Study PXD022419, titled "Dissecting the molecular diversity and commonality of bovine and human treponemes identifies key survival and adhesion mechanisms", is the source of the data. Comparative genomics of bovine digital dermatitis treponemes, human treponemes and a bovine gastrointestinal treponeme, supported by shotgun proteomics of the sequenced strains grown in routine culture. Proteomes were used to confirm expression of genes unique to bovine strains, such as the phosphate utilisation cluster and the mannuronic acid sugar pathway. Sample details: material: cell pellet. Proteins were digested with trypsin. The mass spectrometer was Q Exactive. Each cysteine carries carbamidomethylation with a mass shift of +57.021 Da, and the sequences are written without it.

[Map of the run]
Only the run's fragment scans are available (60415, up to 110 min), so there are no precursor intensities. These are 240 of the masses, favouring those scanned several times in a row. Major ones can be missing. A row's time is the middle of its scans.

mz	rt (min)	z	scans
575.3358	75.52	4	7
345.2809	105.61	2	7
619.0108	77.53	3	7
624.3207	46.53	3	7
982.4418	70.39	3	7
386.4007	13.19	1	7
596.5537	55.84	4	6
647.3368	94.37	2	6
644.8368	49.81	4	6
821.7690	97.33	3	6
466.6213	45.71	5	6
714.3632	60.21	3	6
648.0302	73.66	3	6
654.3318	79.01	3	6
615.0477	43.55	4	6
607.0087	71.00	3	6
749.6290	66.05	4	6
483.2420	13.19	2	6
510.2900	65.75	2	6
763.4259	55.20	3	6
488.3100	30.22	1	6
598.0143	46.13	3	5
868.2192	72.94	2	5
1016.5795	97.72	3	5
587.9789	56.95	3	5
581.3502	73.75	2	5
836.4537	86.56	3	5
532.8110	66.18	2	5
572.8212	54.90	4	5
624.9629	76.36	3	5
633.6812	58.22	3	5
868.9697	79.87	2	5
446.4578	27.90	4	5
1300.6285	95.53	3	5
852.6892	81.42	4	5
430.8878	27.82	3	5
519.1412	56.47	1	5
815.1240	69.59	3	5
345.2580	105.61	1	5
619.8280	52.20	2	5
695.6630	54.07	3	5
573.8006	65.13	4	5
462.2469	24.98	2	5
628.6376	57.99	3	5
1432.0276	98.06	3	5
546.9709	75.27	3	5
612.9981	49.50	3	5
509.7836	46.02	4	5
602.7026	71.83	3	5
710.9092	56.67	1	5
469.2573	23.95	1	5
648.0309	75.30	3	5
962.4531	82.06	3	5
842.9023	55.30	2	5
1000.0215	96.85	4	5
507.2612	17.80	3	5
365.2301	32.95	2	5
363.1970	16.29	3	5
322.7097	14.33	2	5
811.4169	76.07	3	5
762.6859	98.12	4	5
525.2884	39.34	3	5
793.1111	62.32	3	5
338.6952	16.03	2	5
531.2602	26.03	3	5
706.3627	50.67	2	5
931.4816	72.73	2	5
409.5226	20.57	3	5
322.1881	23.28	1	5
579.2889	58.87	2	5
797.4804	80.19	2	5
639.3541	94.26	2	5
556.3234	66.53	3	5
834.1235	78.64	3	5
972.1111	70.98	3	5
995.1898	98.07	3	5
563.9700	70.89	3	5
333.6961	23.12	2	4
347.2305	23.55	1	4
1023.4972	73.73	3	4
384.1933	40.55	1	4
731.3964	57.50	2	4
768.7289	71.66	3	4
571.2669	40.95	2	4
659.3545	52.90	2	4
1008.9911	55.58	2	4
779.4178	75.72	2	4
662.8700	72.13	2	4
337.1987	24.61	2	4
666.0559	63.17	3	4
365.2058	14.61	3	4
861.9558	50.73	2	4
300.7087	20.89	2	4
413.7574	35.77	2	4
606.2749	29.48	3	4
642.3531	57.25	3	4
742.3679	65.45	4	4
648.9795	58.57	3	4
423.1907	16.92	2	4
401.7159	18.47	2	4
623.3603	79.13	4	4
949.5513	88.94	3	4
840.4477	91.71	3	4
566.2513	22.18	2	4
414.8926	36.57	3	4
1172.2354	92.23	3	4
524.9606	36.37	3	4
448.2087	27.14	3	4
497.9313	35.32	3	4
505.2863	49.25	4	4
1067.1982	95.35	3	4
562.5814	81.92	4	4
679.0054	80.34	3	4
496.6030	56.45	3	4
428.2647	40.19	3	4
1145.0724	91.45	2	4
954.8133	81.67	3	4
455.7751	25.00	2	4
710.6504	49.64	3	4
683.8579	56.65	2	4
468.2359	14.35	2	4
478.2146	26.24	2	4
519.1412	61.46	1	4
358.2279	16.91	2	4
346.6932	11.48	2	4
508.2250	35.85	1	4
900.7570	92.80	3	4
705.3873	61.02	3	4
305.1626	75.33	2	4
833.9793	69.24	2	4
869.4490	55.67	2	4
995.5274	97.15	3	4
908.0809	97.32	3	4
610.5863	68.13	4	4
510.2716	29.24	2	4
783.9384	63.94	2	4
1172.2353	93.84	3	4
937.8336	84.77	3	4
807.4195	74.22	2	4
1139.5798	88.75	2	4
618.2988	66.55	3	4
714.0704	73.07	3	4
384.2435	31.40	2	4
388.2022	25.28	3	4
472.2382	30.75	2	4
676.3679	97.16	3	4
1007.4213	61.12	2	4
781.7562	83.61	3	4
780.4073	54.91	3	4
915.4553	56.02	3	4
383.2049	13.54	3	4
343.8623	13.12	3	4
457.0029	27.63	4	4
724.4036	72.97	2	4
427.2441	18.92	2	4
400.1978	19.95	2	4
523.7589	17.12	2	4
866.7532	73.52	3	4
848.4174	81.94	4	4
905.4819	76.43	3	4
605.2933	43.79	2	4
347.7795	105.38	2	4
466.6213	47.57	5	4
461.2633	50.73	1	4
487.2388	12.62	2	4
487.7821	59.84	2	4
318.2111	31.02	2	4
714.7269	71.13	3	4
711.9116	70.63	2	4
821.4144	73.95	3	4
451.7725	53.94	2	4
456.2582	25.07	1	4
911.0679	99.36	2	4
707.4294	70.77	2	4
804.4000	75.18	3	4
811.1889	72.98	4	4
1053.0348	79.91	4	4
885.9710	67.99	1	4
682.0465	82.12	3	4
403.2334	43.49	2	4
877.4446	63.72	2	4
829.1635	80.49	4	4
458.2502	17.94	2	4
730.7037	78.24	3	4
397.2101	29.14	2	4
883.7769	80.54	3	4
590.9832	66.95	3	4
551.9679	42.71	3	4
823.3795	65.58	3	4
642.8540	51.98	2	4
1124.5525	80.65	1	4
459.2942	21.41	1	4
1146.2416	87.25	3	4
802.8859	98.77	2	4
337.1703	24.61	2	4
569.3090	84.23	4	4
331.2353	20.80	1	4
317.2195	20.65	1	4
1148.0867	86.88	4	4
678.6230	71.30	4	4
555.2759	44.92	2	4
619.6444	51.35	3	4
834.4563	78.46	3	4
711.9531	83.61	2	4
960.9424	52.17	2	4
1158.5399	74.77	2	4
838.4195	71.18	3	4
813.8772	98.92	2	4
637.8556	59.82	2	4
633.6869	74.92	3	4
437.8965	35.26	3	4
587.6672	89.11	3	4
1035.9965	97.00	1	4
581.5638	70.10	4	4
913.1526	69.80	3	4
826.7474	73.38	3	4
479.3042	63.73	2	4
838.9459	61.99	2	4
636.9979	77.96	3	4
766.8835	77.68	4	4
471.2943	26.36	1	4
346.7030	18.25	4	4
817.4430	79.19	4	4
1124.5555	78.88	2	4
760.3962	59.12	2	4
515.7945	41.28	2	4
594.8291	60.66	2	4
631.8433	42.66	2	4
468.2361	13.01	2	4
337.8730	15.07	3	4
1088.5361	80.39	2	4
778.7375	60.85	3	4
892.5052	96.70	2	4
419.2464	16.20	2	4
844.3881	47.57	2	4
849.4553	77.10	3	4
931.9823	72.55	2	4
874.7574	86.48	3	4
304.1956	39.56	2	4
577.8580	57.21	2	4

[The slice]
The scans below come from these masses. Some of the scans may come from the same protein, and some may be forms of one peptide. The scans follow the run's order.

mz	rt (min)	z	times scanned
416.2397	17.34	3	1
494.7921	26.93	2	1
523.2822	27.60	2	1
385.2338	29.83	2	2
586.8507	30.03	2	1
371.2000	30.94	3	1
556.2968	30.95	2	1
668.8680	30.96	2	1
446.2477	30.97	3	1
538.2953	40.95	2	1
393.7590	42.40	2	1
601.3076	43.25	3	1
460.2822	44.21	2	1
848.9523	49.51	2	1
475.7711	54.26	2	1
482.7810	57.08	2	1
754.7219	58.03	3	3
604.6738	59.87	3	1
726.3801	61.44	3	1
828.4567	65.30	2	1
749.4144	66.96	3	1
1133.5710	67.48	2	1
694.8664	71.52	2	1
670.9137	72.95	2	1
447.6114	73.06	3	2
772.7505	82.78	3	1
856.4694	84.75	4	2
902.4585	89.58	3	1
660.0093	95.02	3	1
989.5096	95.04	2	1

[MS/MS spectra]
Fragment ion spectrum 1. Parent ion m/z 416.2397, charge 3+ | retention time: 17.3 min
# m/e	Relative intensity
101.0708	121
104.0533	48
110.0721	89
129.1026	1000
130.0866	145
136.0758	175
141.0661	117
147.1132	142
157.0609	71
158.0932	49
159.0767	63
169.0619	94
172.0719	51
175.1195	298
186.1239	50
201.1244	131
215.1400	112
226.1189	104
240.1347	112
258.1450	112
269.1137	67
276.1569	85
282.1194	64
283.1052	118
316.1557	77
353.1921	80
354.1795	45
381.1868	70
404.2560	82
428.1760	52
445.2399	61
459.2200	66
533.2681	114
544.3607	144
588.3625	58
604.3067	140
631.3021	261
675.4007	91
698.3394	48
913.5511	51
Peptide matches:
1. SNKEISAIKEK, probability 98%
From: Uncharacterized protein (FUT82_00495, A0A5C0R428, Treponema phagedenis)
Fragment matches:
  129.10 y1-H2O
  130.09 y1-NH3
  147.11 y1
  258.15 y2-H2O
  276.16 y2
  404.26 y3
  459.22 b4
  588.36 y5
  675.40 y6

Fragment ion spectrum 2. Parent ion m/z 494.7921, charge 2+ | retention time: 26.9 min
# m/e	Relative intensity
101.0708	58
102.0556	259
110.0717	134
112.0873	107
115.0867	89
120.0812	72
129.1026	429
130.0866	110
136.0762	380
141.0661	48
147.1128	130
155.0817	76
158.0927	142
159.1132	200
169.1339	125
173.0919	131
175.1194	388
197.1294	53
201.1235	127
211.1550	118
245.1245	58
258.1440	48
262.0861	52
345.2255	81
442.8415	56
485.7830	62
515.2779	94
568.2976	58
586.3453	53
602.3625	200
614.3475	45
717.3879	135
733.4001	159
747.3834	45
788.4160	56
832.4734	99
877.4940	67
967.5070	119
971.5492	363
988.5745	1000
Peptide matches:
1. RVMQVLSR, probability 99%
From: Chaperone protein ClpB (clpB, A0AAE6ITN5, Treponema phagedenis)
Fragment matches:
  101.07 immonium Q
  112.09 immonium R-NH3
  158.09 y1-NH3
  175.12 y1
  245.12 y2-NH3
  258.14 b4(2+)
  485.78 parent-H2O(2+)
  515.28 b4
  602.36 y5
  614.35 b5
  733.40 y6
  832.47 y7
  988.57 parent

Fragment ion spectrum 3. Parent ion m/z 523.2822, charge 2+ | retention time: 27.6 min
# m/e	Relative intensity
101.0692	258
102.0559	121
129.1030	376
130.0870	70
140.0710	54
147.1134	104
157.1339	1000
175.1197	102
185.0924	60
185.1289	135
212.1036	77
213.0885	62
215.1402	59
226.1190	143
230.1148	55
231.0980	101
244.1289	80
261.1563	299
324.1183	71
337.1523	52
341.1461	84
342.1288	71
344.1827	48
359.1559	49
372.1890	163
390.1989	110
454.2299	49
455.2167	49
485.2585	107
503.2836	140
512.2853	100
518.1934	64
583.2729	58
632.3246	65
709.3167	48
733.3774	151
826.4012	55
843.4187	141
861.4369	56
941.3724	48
Peptide matches:
1. AIQTELENK, probability 99%
From: Chaperone protein ClpB (clpB, A0AAE6ITN5, Treponema phagedenis)
Fragment matches:
  102.06 immonium E
  129.10 y1-H2O
  130.09 y1-NH3
  147.11 y1
  157.13 a2
  185.13 b2
  212.10 internal QT-H2O
  213.09 internal TE-H2O
  230.11 internal QT
  231.10 internal TE
  244.13 y2-NH3
  261.16 y2
  341.15 internal QTE-H2O
  344.18 internal TEL
  359.16 internal QTE
  372.19 y3-H2O
  390.20 y3
  503.28 y4
  632.32 y5
  733.38 y6
  843.42 y7-H2O
  861.44 y7

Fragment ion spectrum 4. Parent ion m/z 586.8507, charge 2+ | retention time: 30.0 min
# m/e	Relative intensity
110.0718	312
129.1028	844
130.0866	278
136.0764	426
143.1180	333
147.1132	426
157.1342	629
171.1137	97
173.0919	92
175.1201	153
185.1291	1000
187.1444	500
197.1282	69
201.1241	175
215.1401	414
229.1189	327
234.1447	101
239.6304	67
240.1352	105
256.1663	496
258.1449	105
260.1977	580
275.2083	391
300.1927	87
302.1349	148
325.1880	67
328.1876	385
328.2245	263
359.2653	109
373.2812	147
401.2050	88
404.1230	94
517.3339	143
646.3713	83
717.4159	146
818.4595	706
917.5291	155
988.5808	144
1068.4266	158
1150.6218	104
Peptide matches:
1. IAAVTAELEKK, probability 99%
From: Chaperone protein ClpB (clpB, A0AAE6ITN5, Treponema phagedenis)
Fragment matches:
  129.10 y1-H2O
  130.09 y1-NH3
  143.12 internal AV-CO
  147.11 y1
  157.13 a2
  171.11 internal AV
  173.09 internal TA
  185.13 b2
  201.12 internal VT
  240.14 internal EK-H2O
  256.17 b3
  258.14 internal EK
  275.21 y2
  302.13 internal TAE
  401.21 internal VTAE
  517.33 y4
  646.37 y5
  717.42 y6
  818.46 y7
  917.53 y8
  988.58 y9

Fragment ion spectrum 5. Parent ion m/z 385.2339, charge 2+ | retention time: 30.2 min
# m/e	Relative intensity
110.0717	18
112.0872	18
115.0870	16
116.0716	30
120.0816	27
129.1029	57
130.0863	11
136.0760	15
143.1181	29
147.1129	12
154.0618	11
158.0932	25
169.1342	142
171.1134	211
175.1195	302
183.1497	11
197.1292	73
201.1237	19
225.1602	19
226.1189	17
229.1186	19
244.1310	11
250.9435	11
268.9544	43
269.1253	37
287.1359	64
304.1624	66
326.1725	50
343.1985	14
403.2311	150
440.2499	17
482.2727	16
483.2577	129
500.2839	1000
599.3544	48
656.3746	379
Peptide matches:
1. IGVPVER, probability 99%
From: Chaperone protein ClpB (clpB, A0AAE6ITN5, Treponema phagedenis)
Fragment matches:
  112.09 immonium R-NH3
  143.12 a2
  158.09 y1-NH3
  169.13 internal VP-CO
  171.11 b2
  175.12 y1
  197.13 internal VP
  201.12 internal VE-CO
  229.12 internal VE
  287.14 y2-NH3
  304.16 y2
  326.17 internal PVE
  403.23 y3
  482.27 y4-H2O
  483.26 y4-NH3
  500.28 y4
  599.35 y5
  656.37 y6

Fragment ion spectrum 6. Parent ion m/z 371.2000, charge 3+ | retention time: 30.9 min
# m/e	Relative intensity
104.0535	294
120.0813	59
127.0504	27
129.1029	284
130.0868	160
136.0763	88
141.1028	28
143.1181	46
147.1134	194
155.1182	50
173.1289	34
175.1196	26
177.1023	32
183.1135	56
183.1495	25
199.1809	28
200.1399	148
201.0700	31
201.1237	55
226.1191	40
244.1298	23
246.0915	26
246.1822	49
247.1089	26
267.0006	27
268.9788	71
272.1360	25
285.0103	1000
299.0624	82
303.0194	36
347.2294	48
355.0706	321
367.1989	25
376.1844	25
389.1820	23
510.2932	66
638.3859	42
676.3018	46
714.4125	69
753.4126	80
Peptide matches:
1. MNIDKYTVK, probability 99%
From: Chaperone protein ClpB (clpB, A0AAE6ITN5, Treponema phagedenis)
Fragment matches:
  104.05 immonium M
  129.10 y1-H2O
  130.09 y1-NH3
  136.08 immonium Y
  147.11 y1
  246.09 b2
  246.18 y2
  347.23 y3
  510.29 y4
  638.39 y5
  753.41 y6

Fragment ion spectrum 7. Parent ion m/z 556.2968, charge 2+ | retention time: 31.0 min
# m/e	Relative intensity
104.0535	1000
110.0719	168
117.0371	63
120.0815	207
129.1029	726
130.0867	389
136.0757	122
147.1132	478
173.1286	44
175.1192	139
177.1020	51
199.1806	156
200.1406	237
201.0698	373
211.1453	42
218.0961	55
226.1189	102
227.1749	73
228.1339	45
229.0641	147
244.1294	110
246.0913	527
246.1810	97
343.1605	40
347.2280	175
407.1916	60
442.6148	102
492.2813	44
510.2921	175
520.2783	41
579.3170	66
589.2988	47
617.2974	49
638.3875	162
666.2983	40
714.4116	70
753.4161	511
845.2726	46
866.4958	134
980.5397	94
Same neutral mass as scan 6, in a different charge state and at about the same time. Recurring here: scan 6's b2, y1, y2, y3, y4, y5 and y6.
Peptide matches:
1. MNIDKYTVK, probability 99%
From: Chaperone protein ClpB (clpB, A0AAE6ITN5, Treponema phagedenis)
Fragment matches:
  104.05 immonium M
  129.10 y1-H2O
  130.09 y1-NH3
  136.08 immonium Y
  147.11 y1
  200.14 internal NI-CO
  218.10 a2
  228.13 internal NI
  229.06 b2-NH3
  244.13 internal DK
  246.09 b2
  246.18 y2
  343.16 internal NID
  347.23 y3
  407.19 internal DKY
  492.28 y4-H2O
  510.29 y4
  520.28 internal IDKY
  638.39 y5
  753.42 y6
  866.50 y7
  980.54 y8

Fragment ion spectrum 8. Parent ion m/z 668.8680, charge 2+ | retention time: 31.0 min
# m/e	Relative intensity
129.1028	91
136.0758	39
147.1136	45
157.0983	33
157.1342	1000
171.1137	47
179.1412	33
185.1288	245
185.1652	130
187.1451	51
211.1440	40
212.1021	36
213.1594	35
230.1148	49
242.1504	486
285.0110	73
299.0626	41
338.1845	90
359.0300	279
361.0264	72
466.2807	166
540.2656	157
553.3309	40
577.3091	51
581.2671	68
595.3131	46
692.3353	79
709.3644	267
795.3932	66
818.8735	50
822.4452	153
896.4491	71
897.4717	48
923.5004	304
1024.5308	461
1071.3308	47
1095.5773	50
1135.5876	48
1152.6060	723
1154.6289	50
Peptide matches:
1. AIGATTLNEYRK, probability 99%
From: Chaperone protein ClpB (clpB, A0AAE6ITN5, Treponema phagedenis)
Fragment matches:
  129.10 y1-H2O
  136.08 immonium Y
  147.11 y1
  157.13 a2
  171.11 internal IG
  185.13 b2
  212.10 internal GAT-H2O
  230.11 internal GAT
  242.15 b3
  466.28 y3
  577.31 y4-H2O
  595.31 y4
  692.34 y5-NH3
  709.36 y5
  822.45 y6
  923.50 y7
  1024.53 y8
  1095.58 y9
  1135.59 y10-NH3
  1152.61 y10

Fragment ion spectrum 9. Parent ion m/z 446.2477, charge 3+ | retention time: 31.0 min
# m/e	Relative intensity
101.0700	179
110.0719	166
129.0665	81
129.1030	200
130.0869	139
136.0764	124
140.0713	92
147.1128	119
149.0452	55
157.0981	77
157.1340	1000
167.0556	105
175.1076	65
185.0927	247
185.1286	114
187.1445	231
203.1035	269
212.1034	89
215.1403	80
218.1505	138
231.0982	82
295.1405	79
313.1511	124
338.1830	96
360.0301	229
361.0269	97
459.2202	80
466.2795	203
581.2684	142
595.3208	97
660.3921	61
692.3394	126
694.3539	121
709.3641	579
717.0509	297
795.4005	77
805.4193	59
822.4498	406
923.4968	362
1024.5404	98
The same neutral mass as scan 8, at another charge and at about the same time. Recurring here: that scan's b2, y1, y3, y4, y5, y6, y7 and y8.
Peptide matches:
1. AIGATTLNEYRK, probability 99%
From: Chaperone protein ClpB (clpB, A0AAE6ITN5, Treponema phagedenis)
Fragment matches:
  101.07 internal GA-CO
  129.07 internal GA
  129.10 y1-H2O
  130.09 y1-NH3
  136.08 immonium Y
  147.11 y1
  157.13 a2
  175.11 internal TT-CO
  185.09 internal TT-H2O
  185.13 b2
  187.14 internal TL-CO
  203.10 internal TT
  215.14 internal TL
  466.28 y3
  595.32 y4
  692.34 y5-NH3
  709.36 y5
  805.42 y6-NH3
  822.45 y6
  923.50 y7
  1024.54 y8

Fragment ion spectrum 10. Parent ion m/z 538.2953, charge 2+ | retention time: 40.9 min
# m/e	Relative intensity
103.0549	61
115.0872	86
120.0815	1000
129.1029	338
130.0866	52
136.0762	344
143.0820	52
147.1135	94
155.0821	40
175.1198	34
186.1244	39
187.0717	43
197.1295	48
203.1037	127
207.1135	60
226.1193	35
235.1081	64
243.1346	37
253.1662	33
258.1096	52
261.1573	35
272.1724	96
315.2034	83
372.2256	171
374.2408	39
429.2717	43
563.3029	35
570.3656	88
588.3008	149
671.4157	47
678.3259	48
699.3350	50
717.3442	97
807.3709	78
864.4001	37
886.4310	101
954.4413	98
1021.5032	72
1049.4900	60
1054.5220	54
Peptide matches:
1. AADFTPVLNK, probability 99%
From: Uncharacterized protein (FUT82_06695, A0A0B7GQI1, Treponema phagedenis)
Fragment matches:
  115.09 a2
  120.08 immonium F
  129.10 y1-H2O
  130.09 y1-NH3
  143.08 b2
  147.11 y1
  258.11 b3
  261.16 y2
  374.24 y3
  570.37 y5
  671.42 y6
Further peaks fit a co-eluting peptide: GKGKEAEDAYFSFESEGPAK, 4+, precursor 537.51. Ions: b2 186.12, y3 315.20, y4 372.23, y6 588.30, y7 717.34, b9 886.43, b10 1049.49

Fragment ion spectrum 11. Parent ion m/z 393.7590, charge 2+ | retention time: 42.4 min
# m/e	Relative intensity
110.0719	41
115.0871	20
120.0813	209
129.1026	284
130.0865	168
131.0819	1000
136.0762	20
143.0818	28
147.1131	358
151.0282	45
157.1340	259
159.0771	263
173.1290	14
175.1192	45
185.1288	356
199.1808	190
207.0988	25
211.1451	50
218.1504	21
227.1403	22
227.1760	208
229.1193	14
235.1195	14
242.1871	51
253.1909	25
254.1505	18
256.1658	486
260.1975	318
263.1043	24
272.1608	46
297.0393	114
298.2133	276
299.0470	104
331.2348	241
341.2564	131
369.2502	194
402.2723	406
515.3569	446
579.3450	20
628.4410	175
Peptide matches:
1. SAILAALK, probability 99%
From: Chaperone protein ClpB (clpB, A0AAE6ITN5, Treponema phagedenis)
Fragment matches:
  115.09 internal AA-CO
  129.10 y1-H2O
  130.09 y1-NH3
  131.08 a2
  143.08 internal AA
  147.11 y1
  157.13 internal AI-CO
  159.08 b2
  185.13 internal AI
  199.18 internal IL-CO
  227.18 internal IL
  242.19 y2-H2O
  254.15 b3-H2O
  256.17 internal LAA
  260.20 y2
  272.16 b3
  298.21 internal AIL
  331.23 y3
  369.25 internal AILA
  402.27 y4
  515.36 y5
  628.44 y6

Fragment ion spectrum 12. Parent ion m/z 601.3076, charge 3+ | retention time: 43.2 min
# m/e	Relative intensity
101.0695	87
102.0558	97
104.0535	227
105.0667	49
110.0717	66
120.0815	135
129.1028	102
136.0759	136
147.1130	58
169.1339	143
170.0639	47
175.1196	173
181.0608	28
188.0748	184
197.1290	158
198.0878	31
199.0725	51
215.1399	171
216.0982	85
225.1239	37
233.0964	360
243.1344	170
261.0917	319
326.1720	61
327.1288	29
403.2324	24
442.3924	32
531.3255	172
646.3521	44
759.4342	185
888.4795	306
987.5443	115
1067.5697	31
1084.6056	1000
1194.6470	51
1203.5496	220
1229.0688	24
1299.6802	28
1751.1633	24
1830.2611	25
Peptide matches:
1. MEIESQPVELDKVER, probability 99%
From: Chaperone protein ClpB (clpB, A0AAE6ITN5, Treponema phagedenis)
Fragment matches:
  101.07 immonium Q
  102.06 immonium E
  104.05 immonium M
  169.13 internal PV-CO
  175.12 y1
  197.13 internal PV
  198.09 internal SQ-H2O
  215.14 internal EI-CO
  216.10 internal SQ
  225.12 internal EI-H2O
  233.10 a2
  243.13 internal EI
  261.09 b2
  326.17 internal PVE
  403.23 y3
  531.33 y4
  646.35 y5
  759.43 y6
  888.48 y7
  987.54 y8
  1067.57 y9-NH3
  1084.61 y9
  1194.65 y10-H2O
  1299.68 y11

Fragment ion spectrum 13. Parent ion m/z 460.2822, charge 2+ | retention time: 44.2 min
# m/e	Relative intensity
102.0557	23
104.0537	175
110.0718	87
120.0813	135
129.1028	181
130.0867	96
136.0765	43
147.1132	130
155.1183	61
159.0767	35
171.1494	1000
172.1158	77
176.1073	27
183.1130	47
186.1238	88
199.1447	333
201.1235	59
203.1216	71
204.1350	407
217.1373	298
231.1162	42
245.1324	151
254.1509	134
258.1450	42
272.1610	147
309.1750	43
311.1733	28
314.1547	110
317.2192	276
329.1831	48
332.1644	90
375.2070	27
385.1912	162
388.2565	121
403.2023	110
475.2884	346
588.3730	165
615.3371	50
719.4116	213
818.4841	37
Peptide matches: no reliable match

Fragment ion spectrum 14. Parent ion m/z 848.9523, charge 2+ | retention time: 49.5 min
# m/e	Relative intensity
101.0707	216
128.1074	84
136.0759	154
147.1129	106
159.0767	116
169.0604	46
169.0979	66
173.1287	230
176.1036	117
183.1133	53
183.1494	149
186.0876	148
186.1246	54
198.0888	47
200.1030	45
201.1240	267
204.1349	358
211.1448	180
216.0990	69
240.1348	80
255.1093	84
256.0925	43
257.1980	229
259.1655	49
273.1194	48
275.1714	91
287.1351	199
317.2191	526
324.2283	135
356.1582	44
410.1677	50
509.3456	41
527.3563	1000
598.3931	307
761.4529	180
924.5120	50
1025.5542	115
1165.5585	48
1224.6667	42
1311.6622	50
Peptide matches:
1. VTGQSAQTYYAPILGK, probability 99%
From: Chaperone protein ClpB (clpB, A0AAE6ITN5, Treponema phagedenis)
Fragment matches:
  101.07 immonium Q
  136.08 immonium Y
  147.11 y1
  159.08 internal TG
  169.10 internal AP
  173.13 a2
  183.11 b2-H2O
  183.15 internal PI-CO
  186.09 internal GQ
  186.12 y2-H2O
  198.09 internal QS-H2O
  200.10 internal AQ
  201.12 b2
  204.13 y2
  211.14 internal PI
  216.10 internal QS
  240.13 b3-H2O
  255.11 internal GQS-H2O
  273.12 internal GQS
  287.14 internal TGQ
  317.22 y3
  324.23 internal PIL
  527.36 y5
  598.39 y6
  761.45 y7
  924.51 y8
  1224.67 y11

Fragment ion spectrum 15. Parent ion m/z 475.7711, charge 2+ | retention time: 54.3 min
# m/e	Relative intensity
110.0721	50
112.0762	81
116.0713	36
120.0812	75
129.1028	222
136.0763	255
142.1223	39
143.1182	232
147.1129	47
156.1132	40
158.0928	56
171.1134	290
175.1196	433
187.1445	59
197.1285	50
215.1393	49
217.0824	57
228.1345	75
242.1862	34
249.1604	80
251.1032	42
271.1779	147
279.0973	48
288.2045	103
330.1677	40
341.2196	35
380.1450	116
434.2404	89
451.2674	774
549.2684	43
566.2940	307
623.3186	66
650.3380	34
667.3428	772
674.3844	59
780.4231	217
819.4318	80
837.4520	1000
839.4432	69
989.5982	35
Peptide matches:
1. LGLTDYIR, probability 99%
From: Uncharacterized protein (FUT82_00495, A0A5C0R428, Treponema phagedenis)
Fragment matches:
  136.08 immonium Y
  143.12 a2
  158.09 y1-NH3
  171.11 b2
  175.12 y1
  187.14 internal LT-CO
  197.13 internal LT-H2O
  215.14 internal LT
  217.08 internal TD
  251.10 internal DY-CO
  271.18 y2-NH3
  279.10 internal DY
  288.20 y2
  330.17 internal LTD
  380.15 internal TDY
  434.24 y3-NH3
  451.27 y3
  549.27 y4-NH3
  566.29 y4
  667.34 y5
  780.42 y6
  819.43 y7-H2O
  837.45 y7

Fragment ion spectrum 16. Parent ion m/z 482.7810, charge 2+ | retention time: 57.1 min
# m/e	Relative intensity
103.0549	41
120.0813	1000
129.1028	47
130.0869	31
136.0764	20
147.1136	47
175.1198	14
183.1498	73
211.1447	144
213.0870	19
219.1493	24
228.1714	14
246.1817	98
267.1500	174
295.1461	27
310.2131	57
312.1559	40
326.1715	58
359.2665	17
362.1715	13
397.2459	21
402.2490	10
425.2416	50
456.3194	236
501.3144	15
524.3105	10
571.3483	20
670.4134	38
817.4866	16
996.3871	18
Peptide matches:
1. FFVDPLVK, probability 99%
From: CDP-alcohol phosphatidyltransferase (FUT82_00135, A0A0B7GYA5, Treponema phagedenis)
Fragment matches:
  120.08 immonium F
  129.10 y1-H2O
  130.09 y1-NH3
  147.11 y1
  183.15 internal PL-CO
  211.14 internal PL
  213.09 internal DP
  228.17 y2-H2O
  246.18 y2
  267.15 a2
  295.15 b2
  310.21 internal PLV
  312.16 internal VDP
  326.17 internal DPL
  359.27 y3
  362.17 internal FVD
  425.24 internal VDPL
  456.32 y4
  571.35 y5
  670.41 y6
  817.49 y7

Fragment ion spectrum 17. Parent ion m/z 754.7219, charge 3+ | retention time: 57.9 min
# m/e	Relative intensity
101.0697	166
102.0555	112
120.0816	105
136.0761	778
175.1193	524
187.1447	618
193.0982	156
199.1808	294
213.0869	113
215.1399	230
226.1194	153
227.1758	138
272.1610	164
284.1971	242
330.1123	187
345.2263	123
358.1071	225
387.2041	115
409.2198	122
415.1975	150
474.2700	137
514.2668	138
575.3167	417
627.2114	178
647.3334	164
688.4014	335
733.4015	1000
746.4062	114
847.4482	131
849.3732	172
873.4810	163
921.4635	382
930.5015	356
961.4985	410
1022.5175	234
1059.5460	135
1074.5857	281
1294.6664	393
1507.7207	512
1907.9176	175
Peptide matches:
1. LIGAPPGYVGYDEGGQLTEAVR, probability 99%
From: Chaperone protein ClpB (clpB, A0AAE6ITN5, Treponema phagedenis)
Fragment matches:
  101.07 immonium Q
  102.06 immonium E
  136.08 immonium Y
  175.12 y1
  199.18 a2
  226.12 internal GAP
  227.18 b2
  284.20 b3
  345.23 y3
  415.20 internal PPGY
  474.27 y4
  514.27 internal PPGYV
  575.32 y5
  688.40 y6
  873.48 y8
  930.50 y9
  1059.55 y10
  1907.92 y18
Further peaks fit a co-eluting peptide: TLGYLNTVLTEER, 2+, precursor 754.90. Ions: b2 215.14, b3 272.16, y5 647.33, y6 746.41, y7 847.45, y8 961.50, y9 1074.59, y11 1294.67

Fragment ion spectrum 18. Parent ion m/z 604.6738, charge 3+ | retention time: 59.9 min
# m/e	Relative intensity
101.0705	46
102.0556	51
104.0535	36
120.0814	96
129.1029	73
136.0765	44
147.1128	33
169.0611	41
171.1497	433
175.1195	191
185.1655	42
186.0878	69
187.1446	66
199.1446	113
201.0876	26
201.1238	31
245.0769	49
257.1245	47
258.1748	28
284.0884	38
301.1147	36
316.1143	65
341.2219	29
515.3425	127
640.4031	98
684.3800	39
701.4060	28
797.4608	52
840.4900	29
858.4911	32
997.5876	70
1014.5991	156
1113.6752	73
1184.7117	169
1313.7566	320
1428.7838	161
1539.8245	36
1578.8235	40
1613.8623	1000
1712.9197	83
Peptide matches:
1. VVGQDEAVTVIADAIRR, probability 99%
From: Chaperone protein ClpB (clpB, A0AAE6ITN5, Treponema phagedenis)
Fragment matches:
  101.07 immonium Q
  102.06 immonium E
  171.15 a2
  175.12 y1
  186.09 internal GQ
  199.14 b2
  201.09 internal EA
  201.12 internal VT
  245.08 internal DE
  258.17 y4(2+)
  301.11 internal GQD
  316.11 internal DEA
  515.34 y4
  684.38 y6-NH3
  701.41 y6
  797.46 y7-NH3
  997.59 y9-NH3
  1014.60 y9
  1113.68 y10
  1184.71 y11
  1313.76 y12
  1428.78 y13
  1539.82 y14-NH3
  1613.86 y15
  1712.92 y16

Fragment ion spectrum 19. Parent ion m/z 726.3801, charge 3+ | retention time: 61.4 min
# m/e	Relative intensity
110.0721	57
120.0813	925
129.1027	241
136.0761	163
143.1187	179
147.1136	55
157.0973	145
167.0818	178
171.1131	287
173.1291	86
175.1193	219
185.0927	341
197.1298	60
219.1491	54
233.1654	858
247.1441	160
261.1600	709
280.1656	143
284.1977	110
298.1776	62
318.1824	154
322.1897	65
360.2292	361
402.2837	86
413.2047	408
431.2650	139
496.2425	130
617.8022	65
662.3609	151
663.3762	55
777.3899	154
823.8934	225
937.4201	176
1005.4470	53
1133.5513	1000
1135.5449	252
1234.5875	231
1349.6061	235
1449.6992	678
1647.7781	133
Peptide matches:
1. LFVAVPSLDTPVCDMEVRK isolated at M+1, probability 90%
From: Thiol peroxidase (FUT82_11250, A0AAE6IV94, Treponema phagedenis)
Fragment matches:
  120.08 immonium F
  129.10 y1-H2O
  143.12 internal VA-CO
  147.11 y1
  157.10 internal PS-CO
  167.08 internal PS-H2O
  171.11 internal VA
  185.09 internal PS
  197.13 internal VP
  219.15 internal FV-CO
  233.17 a2
  247.14 internal FV
  261.16 b2
  280.17 internal PSL-H2O
  298.18 internal PSL
  318.18 internal FVA
  360.23 b3
  402.28 y3
  413.20 internal PSLD
  431.27 b4
  617.80 y10(2+)
  662.36 y5
  777.39 y6
  823.89 y14(2+)
  937.42 y7
  1133.55 y9
  1234.59 y10
  1349.61 y11

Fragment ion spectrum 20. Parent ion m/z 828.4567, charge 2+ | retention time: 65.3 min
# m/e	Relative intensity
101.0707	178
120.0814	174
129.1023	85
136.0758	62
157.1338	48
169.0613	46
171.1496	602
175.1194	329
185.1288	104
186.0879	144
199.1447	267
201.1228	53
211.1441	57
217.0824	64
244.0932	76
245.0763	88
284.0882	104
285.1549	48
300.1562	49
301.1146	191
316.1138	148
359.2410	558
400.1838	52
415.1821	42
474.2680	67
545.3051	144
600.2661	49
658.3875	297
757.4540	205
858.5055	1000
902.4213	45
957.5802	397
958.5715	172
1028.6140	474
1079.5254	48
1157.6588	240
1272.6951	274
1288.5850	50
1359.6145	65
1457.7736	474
Compared with scan 18, this peptide measures about 156.10 Da lighter. The peaks in common include scan 18's b2 and y1. Moved by the same mass: scan 18's y4 to 359.24 (y3 here), y6 to 545.31 (y5 here), y9 to 858.51 (y8 here), y10 to 957.58 (y9 here), y11 to 1028.61 (y10 here).
Peptide matches:
1. VVGQDEAVTVIADAIR, probability 99%
From: Chaperone protein ClpB (clpB, A0AAE6ITN5, Treponema phagedenis)
Fragment matches:
  101.07 immonium Q
  157.13 internal IA-CO
  171.15 a2
  175.12 y1
  185.13 internal IA
  186.09 internal GQ
  199.14 b2
  201.12 internal VT
  217.08 internal DE-CO
  244.09 internal QD
  245.08 internal DE
  285.15 internal VGQ
  300.16 internal EAV
  301.11 internal GQD
  316.11 internal DEA
  359.24 y3
  400.18 internal VGQD
  415.18 internal DEAV
  474.27 y4
  545.31 y5
  658.39 y6
  757.45 y7
  858.51 y8
  957.58 y9
  1028.61 y10
  1157.66 y11
  1457.77 y14

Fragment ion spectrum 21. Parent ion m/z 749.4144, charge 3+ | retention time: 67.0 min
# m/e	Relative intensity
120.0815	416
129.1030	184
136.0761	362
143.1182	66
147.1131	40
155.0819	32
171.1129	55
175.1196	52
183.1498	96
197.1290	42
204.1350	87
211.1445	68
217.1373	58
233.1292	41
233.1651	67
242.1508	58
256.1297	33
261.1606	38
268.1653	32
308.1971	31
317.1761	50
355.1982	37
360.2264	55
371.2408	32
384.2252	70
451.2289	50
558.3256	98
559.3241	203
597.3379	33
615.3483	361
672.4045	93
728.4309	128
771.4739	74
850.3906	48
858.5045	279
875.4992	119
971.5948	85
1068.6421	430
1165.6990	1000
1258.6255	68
Peptide matches:
1. AGLSDANKPLGSFLFLGPTGVGK, probability 90%
From: Chaperone protein ClpB (clpB, A0AAE6ITN5, Treponema phagedenis)
Fragment matches:
  120.08 immonium F
  129.10 y1-H2O
  147.11 y1
  204.14 y2
  242.15 b3
  256.13 internal GPT
  268.17 internal PLG
  355.20 internal PLGS
  360.23 y4
  558.33 y6
  559.32 y11-H2O(2+)
  597.34 y7-H2O
  615.35 y7
  728.43 y8
  875.50 y9
Further peaks fit a co-eluting peptide: GIYPPISVLPSLSR, 2+, precursor 749.94. Ions: b2 171.11, y1 175.12, y6 672.40, y7 771.47, y8 858.50, y9 971.59, y10 1068.64, y11 1165.70

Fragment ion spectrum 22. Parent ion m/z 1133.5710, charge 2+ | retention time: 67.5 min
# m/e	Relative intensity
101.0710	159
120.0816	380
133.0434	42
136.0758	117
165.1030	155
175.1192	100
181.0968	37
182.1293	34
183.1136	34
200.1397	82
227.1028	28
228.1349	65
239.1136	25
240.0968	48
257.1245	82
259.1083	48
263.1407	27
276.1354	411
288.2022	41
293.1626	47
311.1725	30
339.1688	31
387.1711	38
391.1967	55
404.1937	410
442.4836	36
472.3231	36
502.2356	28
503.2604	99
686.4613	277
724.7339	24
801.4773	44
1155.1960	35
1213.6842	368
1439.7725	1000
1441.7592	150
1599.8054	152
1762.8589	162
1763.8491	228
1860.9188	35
Peptide matches:
1. FQQVYCPEPSVEDTIAILR isolated at M+1, probability 90%
From: Chaperone protein ClpB (clpB, A0AAE6ITN5, Treponema phagedenis)
Fragment matches:
  101.07 immonium Q
  120.08 immonium F
  133.04 immonium C(cam)
  136.08 immonium Y
  175.12 y1
  200.14 internal QV-CO
  227.10 internal PE
  228.13 internal QV
  257.12 internal QQ
  259.11 b2-NH3
  263.14 internal VY
  276.14 b2
  288.20 y2
  387.17 b3-NH3
  391.20 internal QVY
  404.19 b3
  472.32 y4
  503.26 b4
  686.46 y6
  801.48 y7
  1213.68 y11
  1439.77 y13
  1599.81 y14
  1762.86 y15
  1763.85 y15 isotope

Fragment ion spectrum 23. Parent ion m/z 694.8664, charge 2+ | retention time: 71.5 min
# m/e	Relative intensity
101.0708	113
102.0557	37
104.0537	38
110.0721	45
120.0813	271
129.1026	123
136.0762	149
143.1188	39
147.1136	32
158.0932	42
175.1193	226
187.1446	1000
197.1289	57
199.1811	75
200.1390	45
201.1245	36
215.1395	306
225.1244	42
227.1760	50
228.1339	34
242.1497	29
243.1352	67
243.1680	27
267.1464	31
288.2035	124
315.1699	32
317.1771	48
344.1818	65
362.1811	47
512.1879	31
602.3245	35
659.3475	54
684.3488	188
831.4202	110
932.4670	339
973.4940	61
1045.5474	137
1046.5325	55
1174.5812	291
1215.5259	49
Peptide matches:
1. TIELTFGTFGFR, probability 99%
From: Uncharacterized protein (FUT82_00495, A0A5C0R428, Treponema phagedenis)
Fragment matches:
  102.06 immonium E
  120.08 immonium F
  158.09 y1-NH3
  175.12 y1
  187.14 a2
  197.13 b2-H2O
  215.14 b2
  225.12 internal IE-H2O
  243.14 internal IE
  344.18 b3
  362.18 y3-NH3
  684.35 y6
  831.42 y7
  932.47 y8
  1045.55 y9
  1174.58 y10

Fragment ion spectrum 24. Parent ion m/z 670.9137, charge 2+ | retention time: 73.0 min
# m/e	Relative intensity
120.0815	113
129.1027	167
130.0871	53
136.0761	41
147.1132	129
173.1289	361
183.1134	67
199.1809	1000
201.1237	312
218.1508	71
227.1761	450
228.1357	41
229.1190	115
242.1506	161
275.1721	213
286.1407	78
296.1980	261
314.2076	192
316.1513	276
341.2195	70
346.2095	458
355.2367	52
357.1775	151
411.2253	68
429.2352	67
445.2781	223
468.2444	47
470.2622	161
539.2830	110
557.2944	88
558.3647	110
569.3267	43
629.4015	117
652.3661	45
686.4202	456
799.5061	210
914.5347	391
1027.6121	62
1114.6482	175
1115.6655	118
Peptide matches:
1. LLSLDLGALVAGAK, probability 99%
From: Chaperone protein ClpB (clpB, A0AAE6ITN5, Treponema phagedenis)
Fragment matches:
  129.10 y1-H2O
  130.09 y1-NH3
  147.11 y1
  199.18 a2
  201.12 y2-NH3
  218.15 y2
  227.18 b2
  228.14 internal VAG
  229.12 internal LD
  242.15 internal LGA
  275.17 y3
  286.14 internal DLG
  296.20 b3-H2O
  314.21 b3
  316.15 internal SLD
  341.22 internal GALV
  346.21 y4
  355.24 internal LGAL
  357.18 internal DLGA
  429.24 internal LSLD
  445.28 y5
  558.36 y6
  629.40 y7
  686.42 y8
  799.51 y9
  914.53 y10
  1027.61 y11
  1114.65 y12

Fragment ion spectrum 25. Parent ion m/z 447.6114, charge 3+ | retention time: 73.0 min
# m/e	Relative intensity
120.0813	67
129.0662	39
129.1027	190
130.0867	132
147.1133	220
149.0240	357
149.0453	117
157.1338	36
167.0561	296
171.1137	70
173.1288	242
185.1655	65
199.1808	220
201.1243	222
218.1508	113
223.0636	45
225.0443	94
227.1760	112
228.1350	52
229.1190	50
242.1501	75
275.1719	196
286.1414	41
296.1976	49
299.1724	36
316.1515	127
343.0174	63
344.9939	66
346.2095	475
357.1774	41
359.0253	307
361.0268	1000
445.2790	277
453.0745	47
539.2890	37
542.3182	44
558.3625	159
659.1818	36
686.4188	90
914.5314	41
Same neutral mass as scan 24, at another charge and at about the same time. The peaks in common include scan 24's y1, y2, y3, y4, y5, y6, y8 and y10.
Peptide matches:
1. LLSLDLGALVAGAK, probability 99%
From: Chaperone protein ClpB (clpB, A0AAE6ITN5, Treponema phagedenis)
Fragment matches:
  129.10 y1-H2O
  130.09 y1-NH3
  147.11 y1
  199.18 a2
  201.12 y2-NH3
  218.15 y2
  227.18 b2
  228.14 internal VAG
  242.15 internal LGA
  275.17 y3
  286.14 internal DLG
  296.20 b3-H2O
  299.17 internal VAGA
  316.15 internal SLD
  346.21 y4
  357.18 internal DLGA
  445.28 y5
  542.32 b5
  558.36 y6
  686.42 y8
  914.53 y10

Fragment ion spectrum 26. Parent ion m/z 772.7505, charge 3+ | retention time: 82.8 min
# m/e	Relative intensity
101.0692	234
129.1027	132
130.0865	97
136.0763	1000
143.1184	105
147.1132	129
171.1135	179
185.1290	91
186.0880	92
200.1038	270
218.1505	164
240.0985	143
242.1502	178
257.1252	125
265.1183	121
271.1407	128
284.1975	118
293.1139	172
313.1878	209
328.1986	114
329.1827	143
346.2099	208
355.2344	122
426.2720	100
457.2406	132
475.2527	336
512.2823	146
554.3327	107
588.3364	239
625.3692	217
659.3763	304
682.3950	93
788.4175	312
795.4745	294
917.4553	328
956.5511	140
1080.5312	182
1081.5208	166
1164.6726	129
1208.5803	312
Peptide matches: not identified
Several fragments fit a peptide of similar m/z: IGIAAQALGIAQGAYEEALEQAK, 3+, precursor 772.42. Ions: y1 147.11, b2 171.11, y2 218.15, b3 284.20, y3 346.21, b4 355.23, b5 426.27, y4 475.25, b6 554.33, y5 588.34, b7 625.37, y6 659.38, y7 788.42, b9 795.47, y8 917.46, b13 1164.67, y11 1208.58

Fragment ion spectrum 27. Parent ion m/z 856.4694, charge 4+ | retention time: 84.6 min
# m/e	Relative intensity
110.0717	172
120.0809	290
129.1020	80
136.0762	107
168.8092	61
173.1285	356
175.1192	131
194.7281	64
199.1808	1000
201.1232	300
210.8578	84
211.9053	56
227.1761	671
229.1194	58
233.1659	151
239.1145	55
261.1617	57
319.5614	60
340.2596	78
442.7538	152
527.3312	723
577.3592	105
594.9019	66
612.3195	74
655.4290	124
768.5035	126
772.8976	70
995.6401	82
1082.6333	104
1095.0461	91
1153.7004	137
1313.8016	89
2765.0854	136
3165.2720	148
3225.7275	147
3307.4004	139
Peptide matches:
1. IILFIDELHTLVGAGASEGSMDASNLLKPALAR, probability 45%
2. IILFIDELHTIVGAGASEGSMDASNLLKPALAR, probability 45%
The sequence fits with Ile and with Leu.
From: Chaperone protein ClpB (clpB, A0AAE6ITN5, Treponema phagedenis)
Fragment matches, taking the likeliest candidate:
  110.07 immonium H
  120.08 immonium F
  175.12 y1
  199.18 a2
  201.12 internal ID-CO
  227.18 b2
  229.12 internal ID
  233.17 internal LF-CO
  239.11 internal HT
  261.16 internal LF
  340.26 b3
  527.33 y5
  577.36 y11(2+)
  655.43 y6
  768.50 y7
  995.64 y9
  1153.70 y11

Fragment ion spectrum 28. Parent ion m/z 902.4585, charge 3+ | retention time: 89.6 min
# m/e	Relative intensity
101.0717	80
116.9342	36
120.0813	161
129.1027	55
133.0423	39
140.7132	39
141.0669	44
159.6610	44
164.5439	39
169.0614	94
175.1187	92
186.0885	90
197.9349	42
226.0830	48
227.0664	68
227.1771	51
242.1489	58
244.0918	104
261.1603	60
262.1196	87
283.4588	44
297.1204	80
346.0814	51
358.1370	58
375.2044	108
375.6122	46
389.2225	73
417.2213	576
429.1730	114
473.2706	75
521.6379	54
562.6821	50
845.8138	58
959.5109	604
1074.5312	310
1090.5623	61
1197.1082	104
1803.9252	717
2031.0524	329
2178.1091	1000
Peptide matches:
1. ANQDVFNIFLQILDDGRLTDGQGR, probability 90%
From: Chaperone protein ClpB (clpB, A0AAE6ITN5, Treponema phagedenis)
Fragment matches:
  101.07 immonium Q
  120.08 immonium F
  169.06 b2-NH3
  175.12 y1
  186.09 b2
  227.18 internal IL
  242.15 internal LQ
  244.09 internal QD
  261.16 internal IF
  262.12 internal FN
  297.12 b3-NH3
  358.14 internal NQD
  375.20 internal FNI
  417.22 y4
  429.17 b4
  959.51 y9
  1074.53 y10
  1803.93 b16
  2031.05 y18
  2178.11 y19

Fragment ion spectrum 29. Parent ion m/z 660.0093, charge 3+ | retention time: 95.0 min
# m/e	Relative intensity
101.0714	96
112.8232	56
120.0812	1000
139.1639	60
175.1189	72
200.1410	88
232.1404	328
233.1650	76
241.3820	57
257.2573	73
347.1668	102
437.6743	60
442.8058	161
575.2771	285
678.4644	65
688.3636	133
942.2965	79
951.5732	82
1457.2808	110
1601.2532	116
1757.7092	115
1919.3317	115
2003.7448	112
Peptide matches:
1. ANQDVFNIFLQILDDGR, probability 90%
From: Chaperone protein ClpB (clpB, A0AAE6ITN5, Treponema phagedenis)
Fragment matches:
  101.07 immonium Q
  120.08 immonium F
  175.12 y1
  232.14 y2
  347.17 y3
  575.28 y5
  688.36 y6

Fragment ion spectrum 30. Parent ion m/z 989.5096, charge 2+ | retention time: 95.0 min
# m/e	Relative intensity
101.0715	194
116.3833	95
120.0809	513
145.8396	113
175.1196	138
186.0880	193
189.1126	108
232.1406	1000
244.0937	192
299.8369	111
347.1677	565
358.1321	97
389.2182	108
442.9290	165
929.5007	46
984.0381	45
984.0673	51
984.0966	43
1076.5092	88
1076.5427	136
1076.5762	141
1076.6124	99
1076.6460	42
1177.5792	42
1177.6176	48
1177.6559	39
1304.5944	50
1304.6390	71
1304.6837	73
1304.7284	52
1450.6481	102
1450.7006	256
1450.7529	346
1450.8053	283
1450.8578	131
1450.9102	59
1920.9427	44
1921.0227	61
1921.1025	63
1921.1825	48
The same neutral mass as scan 29, at another charge and at about the same time. Recurring here: that scan's y1, y2 and y3.
Peptide matches:
1. ANQDVFNIFLQILDDGR, probability 90%
From: Chaperone protein ClpB (clpB, A0AAE6ITN5, Treponema phagedenis)
Fragment matches:
  101.07 immonium Q
  120.08 immonium F
  175.12 y1
  186.09 b2
  232.14 y2
  244.09 internal QD
  347.17 y3
  389.22 internal FLQ
  929.50 y8
  1076.58 y9
  1450.75 y12

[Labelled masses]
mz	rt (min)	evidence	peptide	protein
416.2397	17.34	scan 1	SNKEISAIKEK	Uncharacterized protein (A0A5C0R428)
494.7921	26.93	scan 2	RVMQVLSR	clpB
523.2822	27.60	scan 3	AIQTELENK	clpB
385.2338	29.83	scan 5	IGVPVER	clpB
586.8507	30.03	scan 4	IAAVTAELEKK	clpB
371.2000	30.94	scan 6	MNIDKYTVK	clpB
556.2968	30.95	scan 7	MNIDKYTVK	clpB
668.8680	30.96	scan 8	AIGATTLNEYRK	clpB
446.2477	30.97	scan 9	AIGATTLNEYRK	clpB
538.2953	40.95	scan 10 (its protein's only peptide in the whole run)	AADFTPVLNK	Uncharacterized protein (A0A0B7GQI1) (rests on one peptide)
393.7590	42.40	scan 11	SAILAALK	clpB
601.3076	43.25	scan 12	MEIESQPVELDKVER	clpB
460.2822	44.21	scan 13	no label	-
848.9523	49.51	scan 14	VTGQSAQTYYAPILGK	clpB
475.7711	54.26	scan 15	LGLTDYIR	Uncharacterized protein (A0A5C0R428)
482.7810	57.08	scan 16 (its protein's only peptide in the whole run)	FFVDPLVK	CDP-alcohol phosphatidyltransferase (A0A0B7GYA5) (rests on one peptide)
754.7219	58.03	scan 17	LIGAPPGYVGYDEGGQLTEAVR	clpB
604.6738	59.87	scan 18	VVGQDEAVTVIADAIRR	clpB
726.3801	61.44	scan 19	LFVAVPSLDTPVCDMEVRK isolated at M+1	Thiol peroxidase (A0AAE6IV94)
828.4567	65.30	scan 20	VVGQDEAVTVIADAIR	clpB
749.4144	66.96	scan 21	AGLSDANKPLGSFLFLGPTGVGK	clpB
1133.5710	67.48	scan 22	FQQVYCPEPSVEDTIAILR isolated at M+1	clpB
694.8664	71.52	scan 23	TIELTFGTFGFR	Uncharacterized protein (A0A5C0R428)
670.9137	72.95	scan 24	LLSLDLGALVAGAK	clpB
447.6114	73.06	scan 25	LLSLDLGALVAGAK	clpB
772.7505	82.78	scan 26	no label	-
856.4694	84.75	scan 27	IILFIDELHTLVGAGASEGSMDASNLLKPALAR (I or L uncertain)	clpB
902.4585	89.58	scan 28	ANQDVFNIFLQILDDGRLTDGQGR	clpB
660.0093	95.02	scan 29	ANQDVFNIFLQILDDGR	clpB
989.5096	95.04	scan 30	ANQDVFNIFLQILDDGR	clpB

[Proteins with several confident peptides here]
- Scans 1, 15 and 23: 3 peptides of Uncharacterized protein (FUT82_00495, A0A5C0R428, Treponema phagedenis). These scans cover residues 38-48, 84-95 and 114-121 of its 170 residues.
- Scans 2, 3, 4, 5, 6, 7, 8, 9, 11, 12, 14, 17, 18, 20, 21, 22, 24, 25, 27, 28, 29 and 30: 18 peptides of Chaperone protein ClpB (clpB, A0AAE6ITN5, Treponema phagedenis). These scans cover residues 1-9, 53-59, 74-89, 134-141, 189-196, 237-250, 273-305, 310-321, 333-351, 403-417, 513-523, 574-590, 593-615, 650-671, 686-709 and 821-829 of its 860 residues.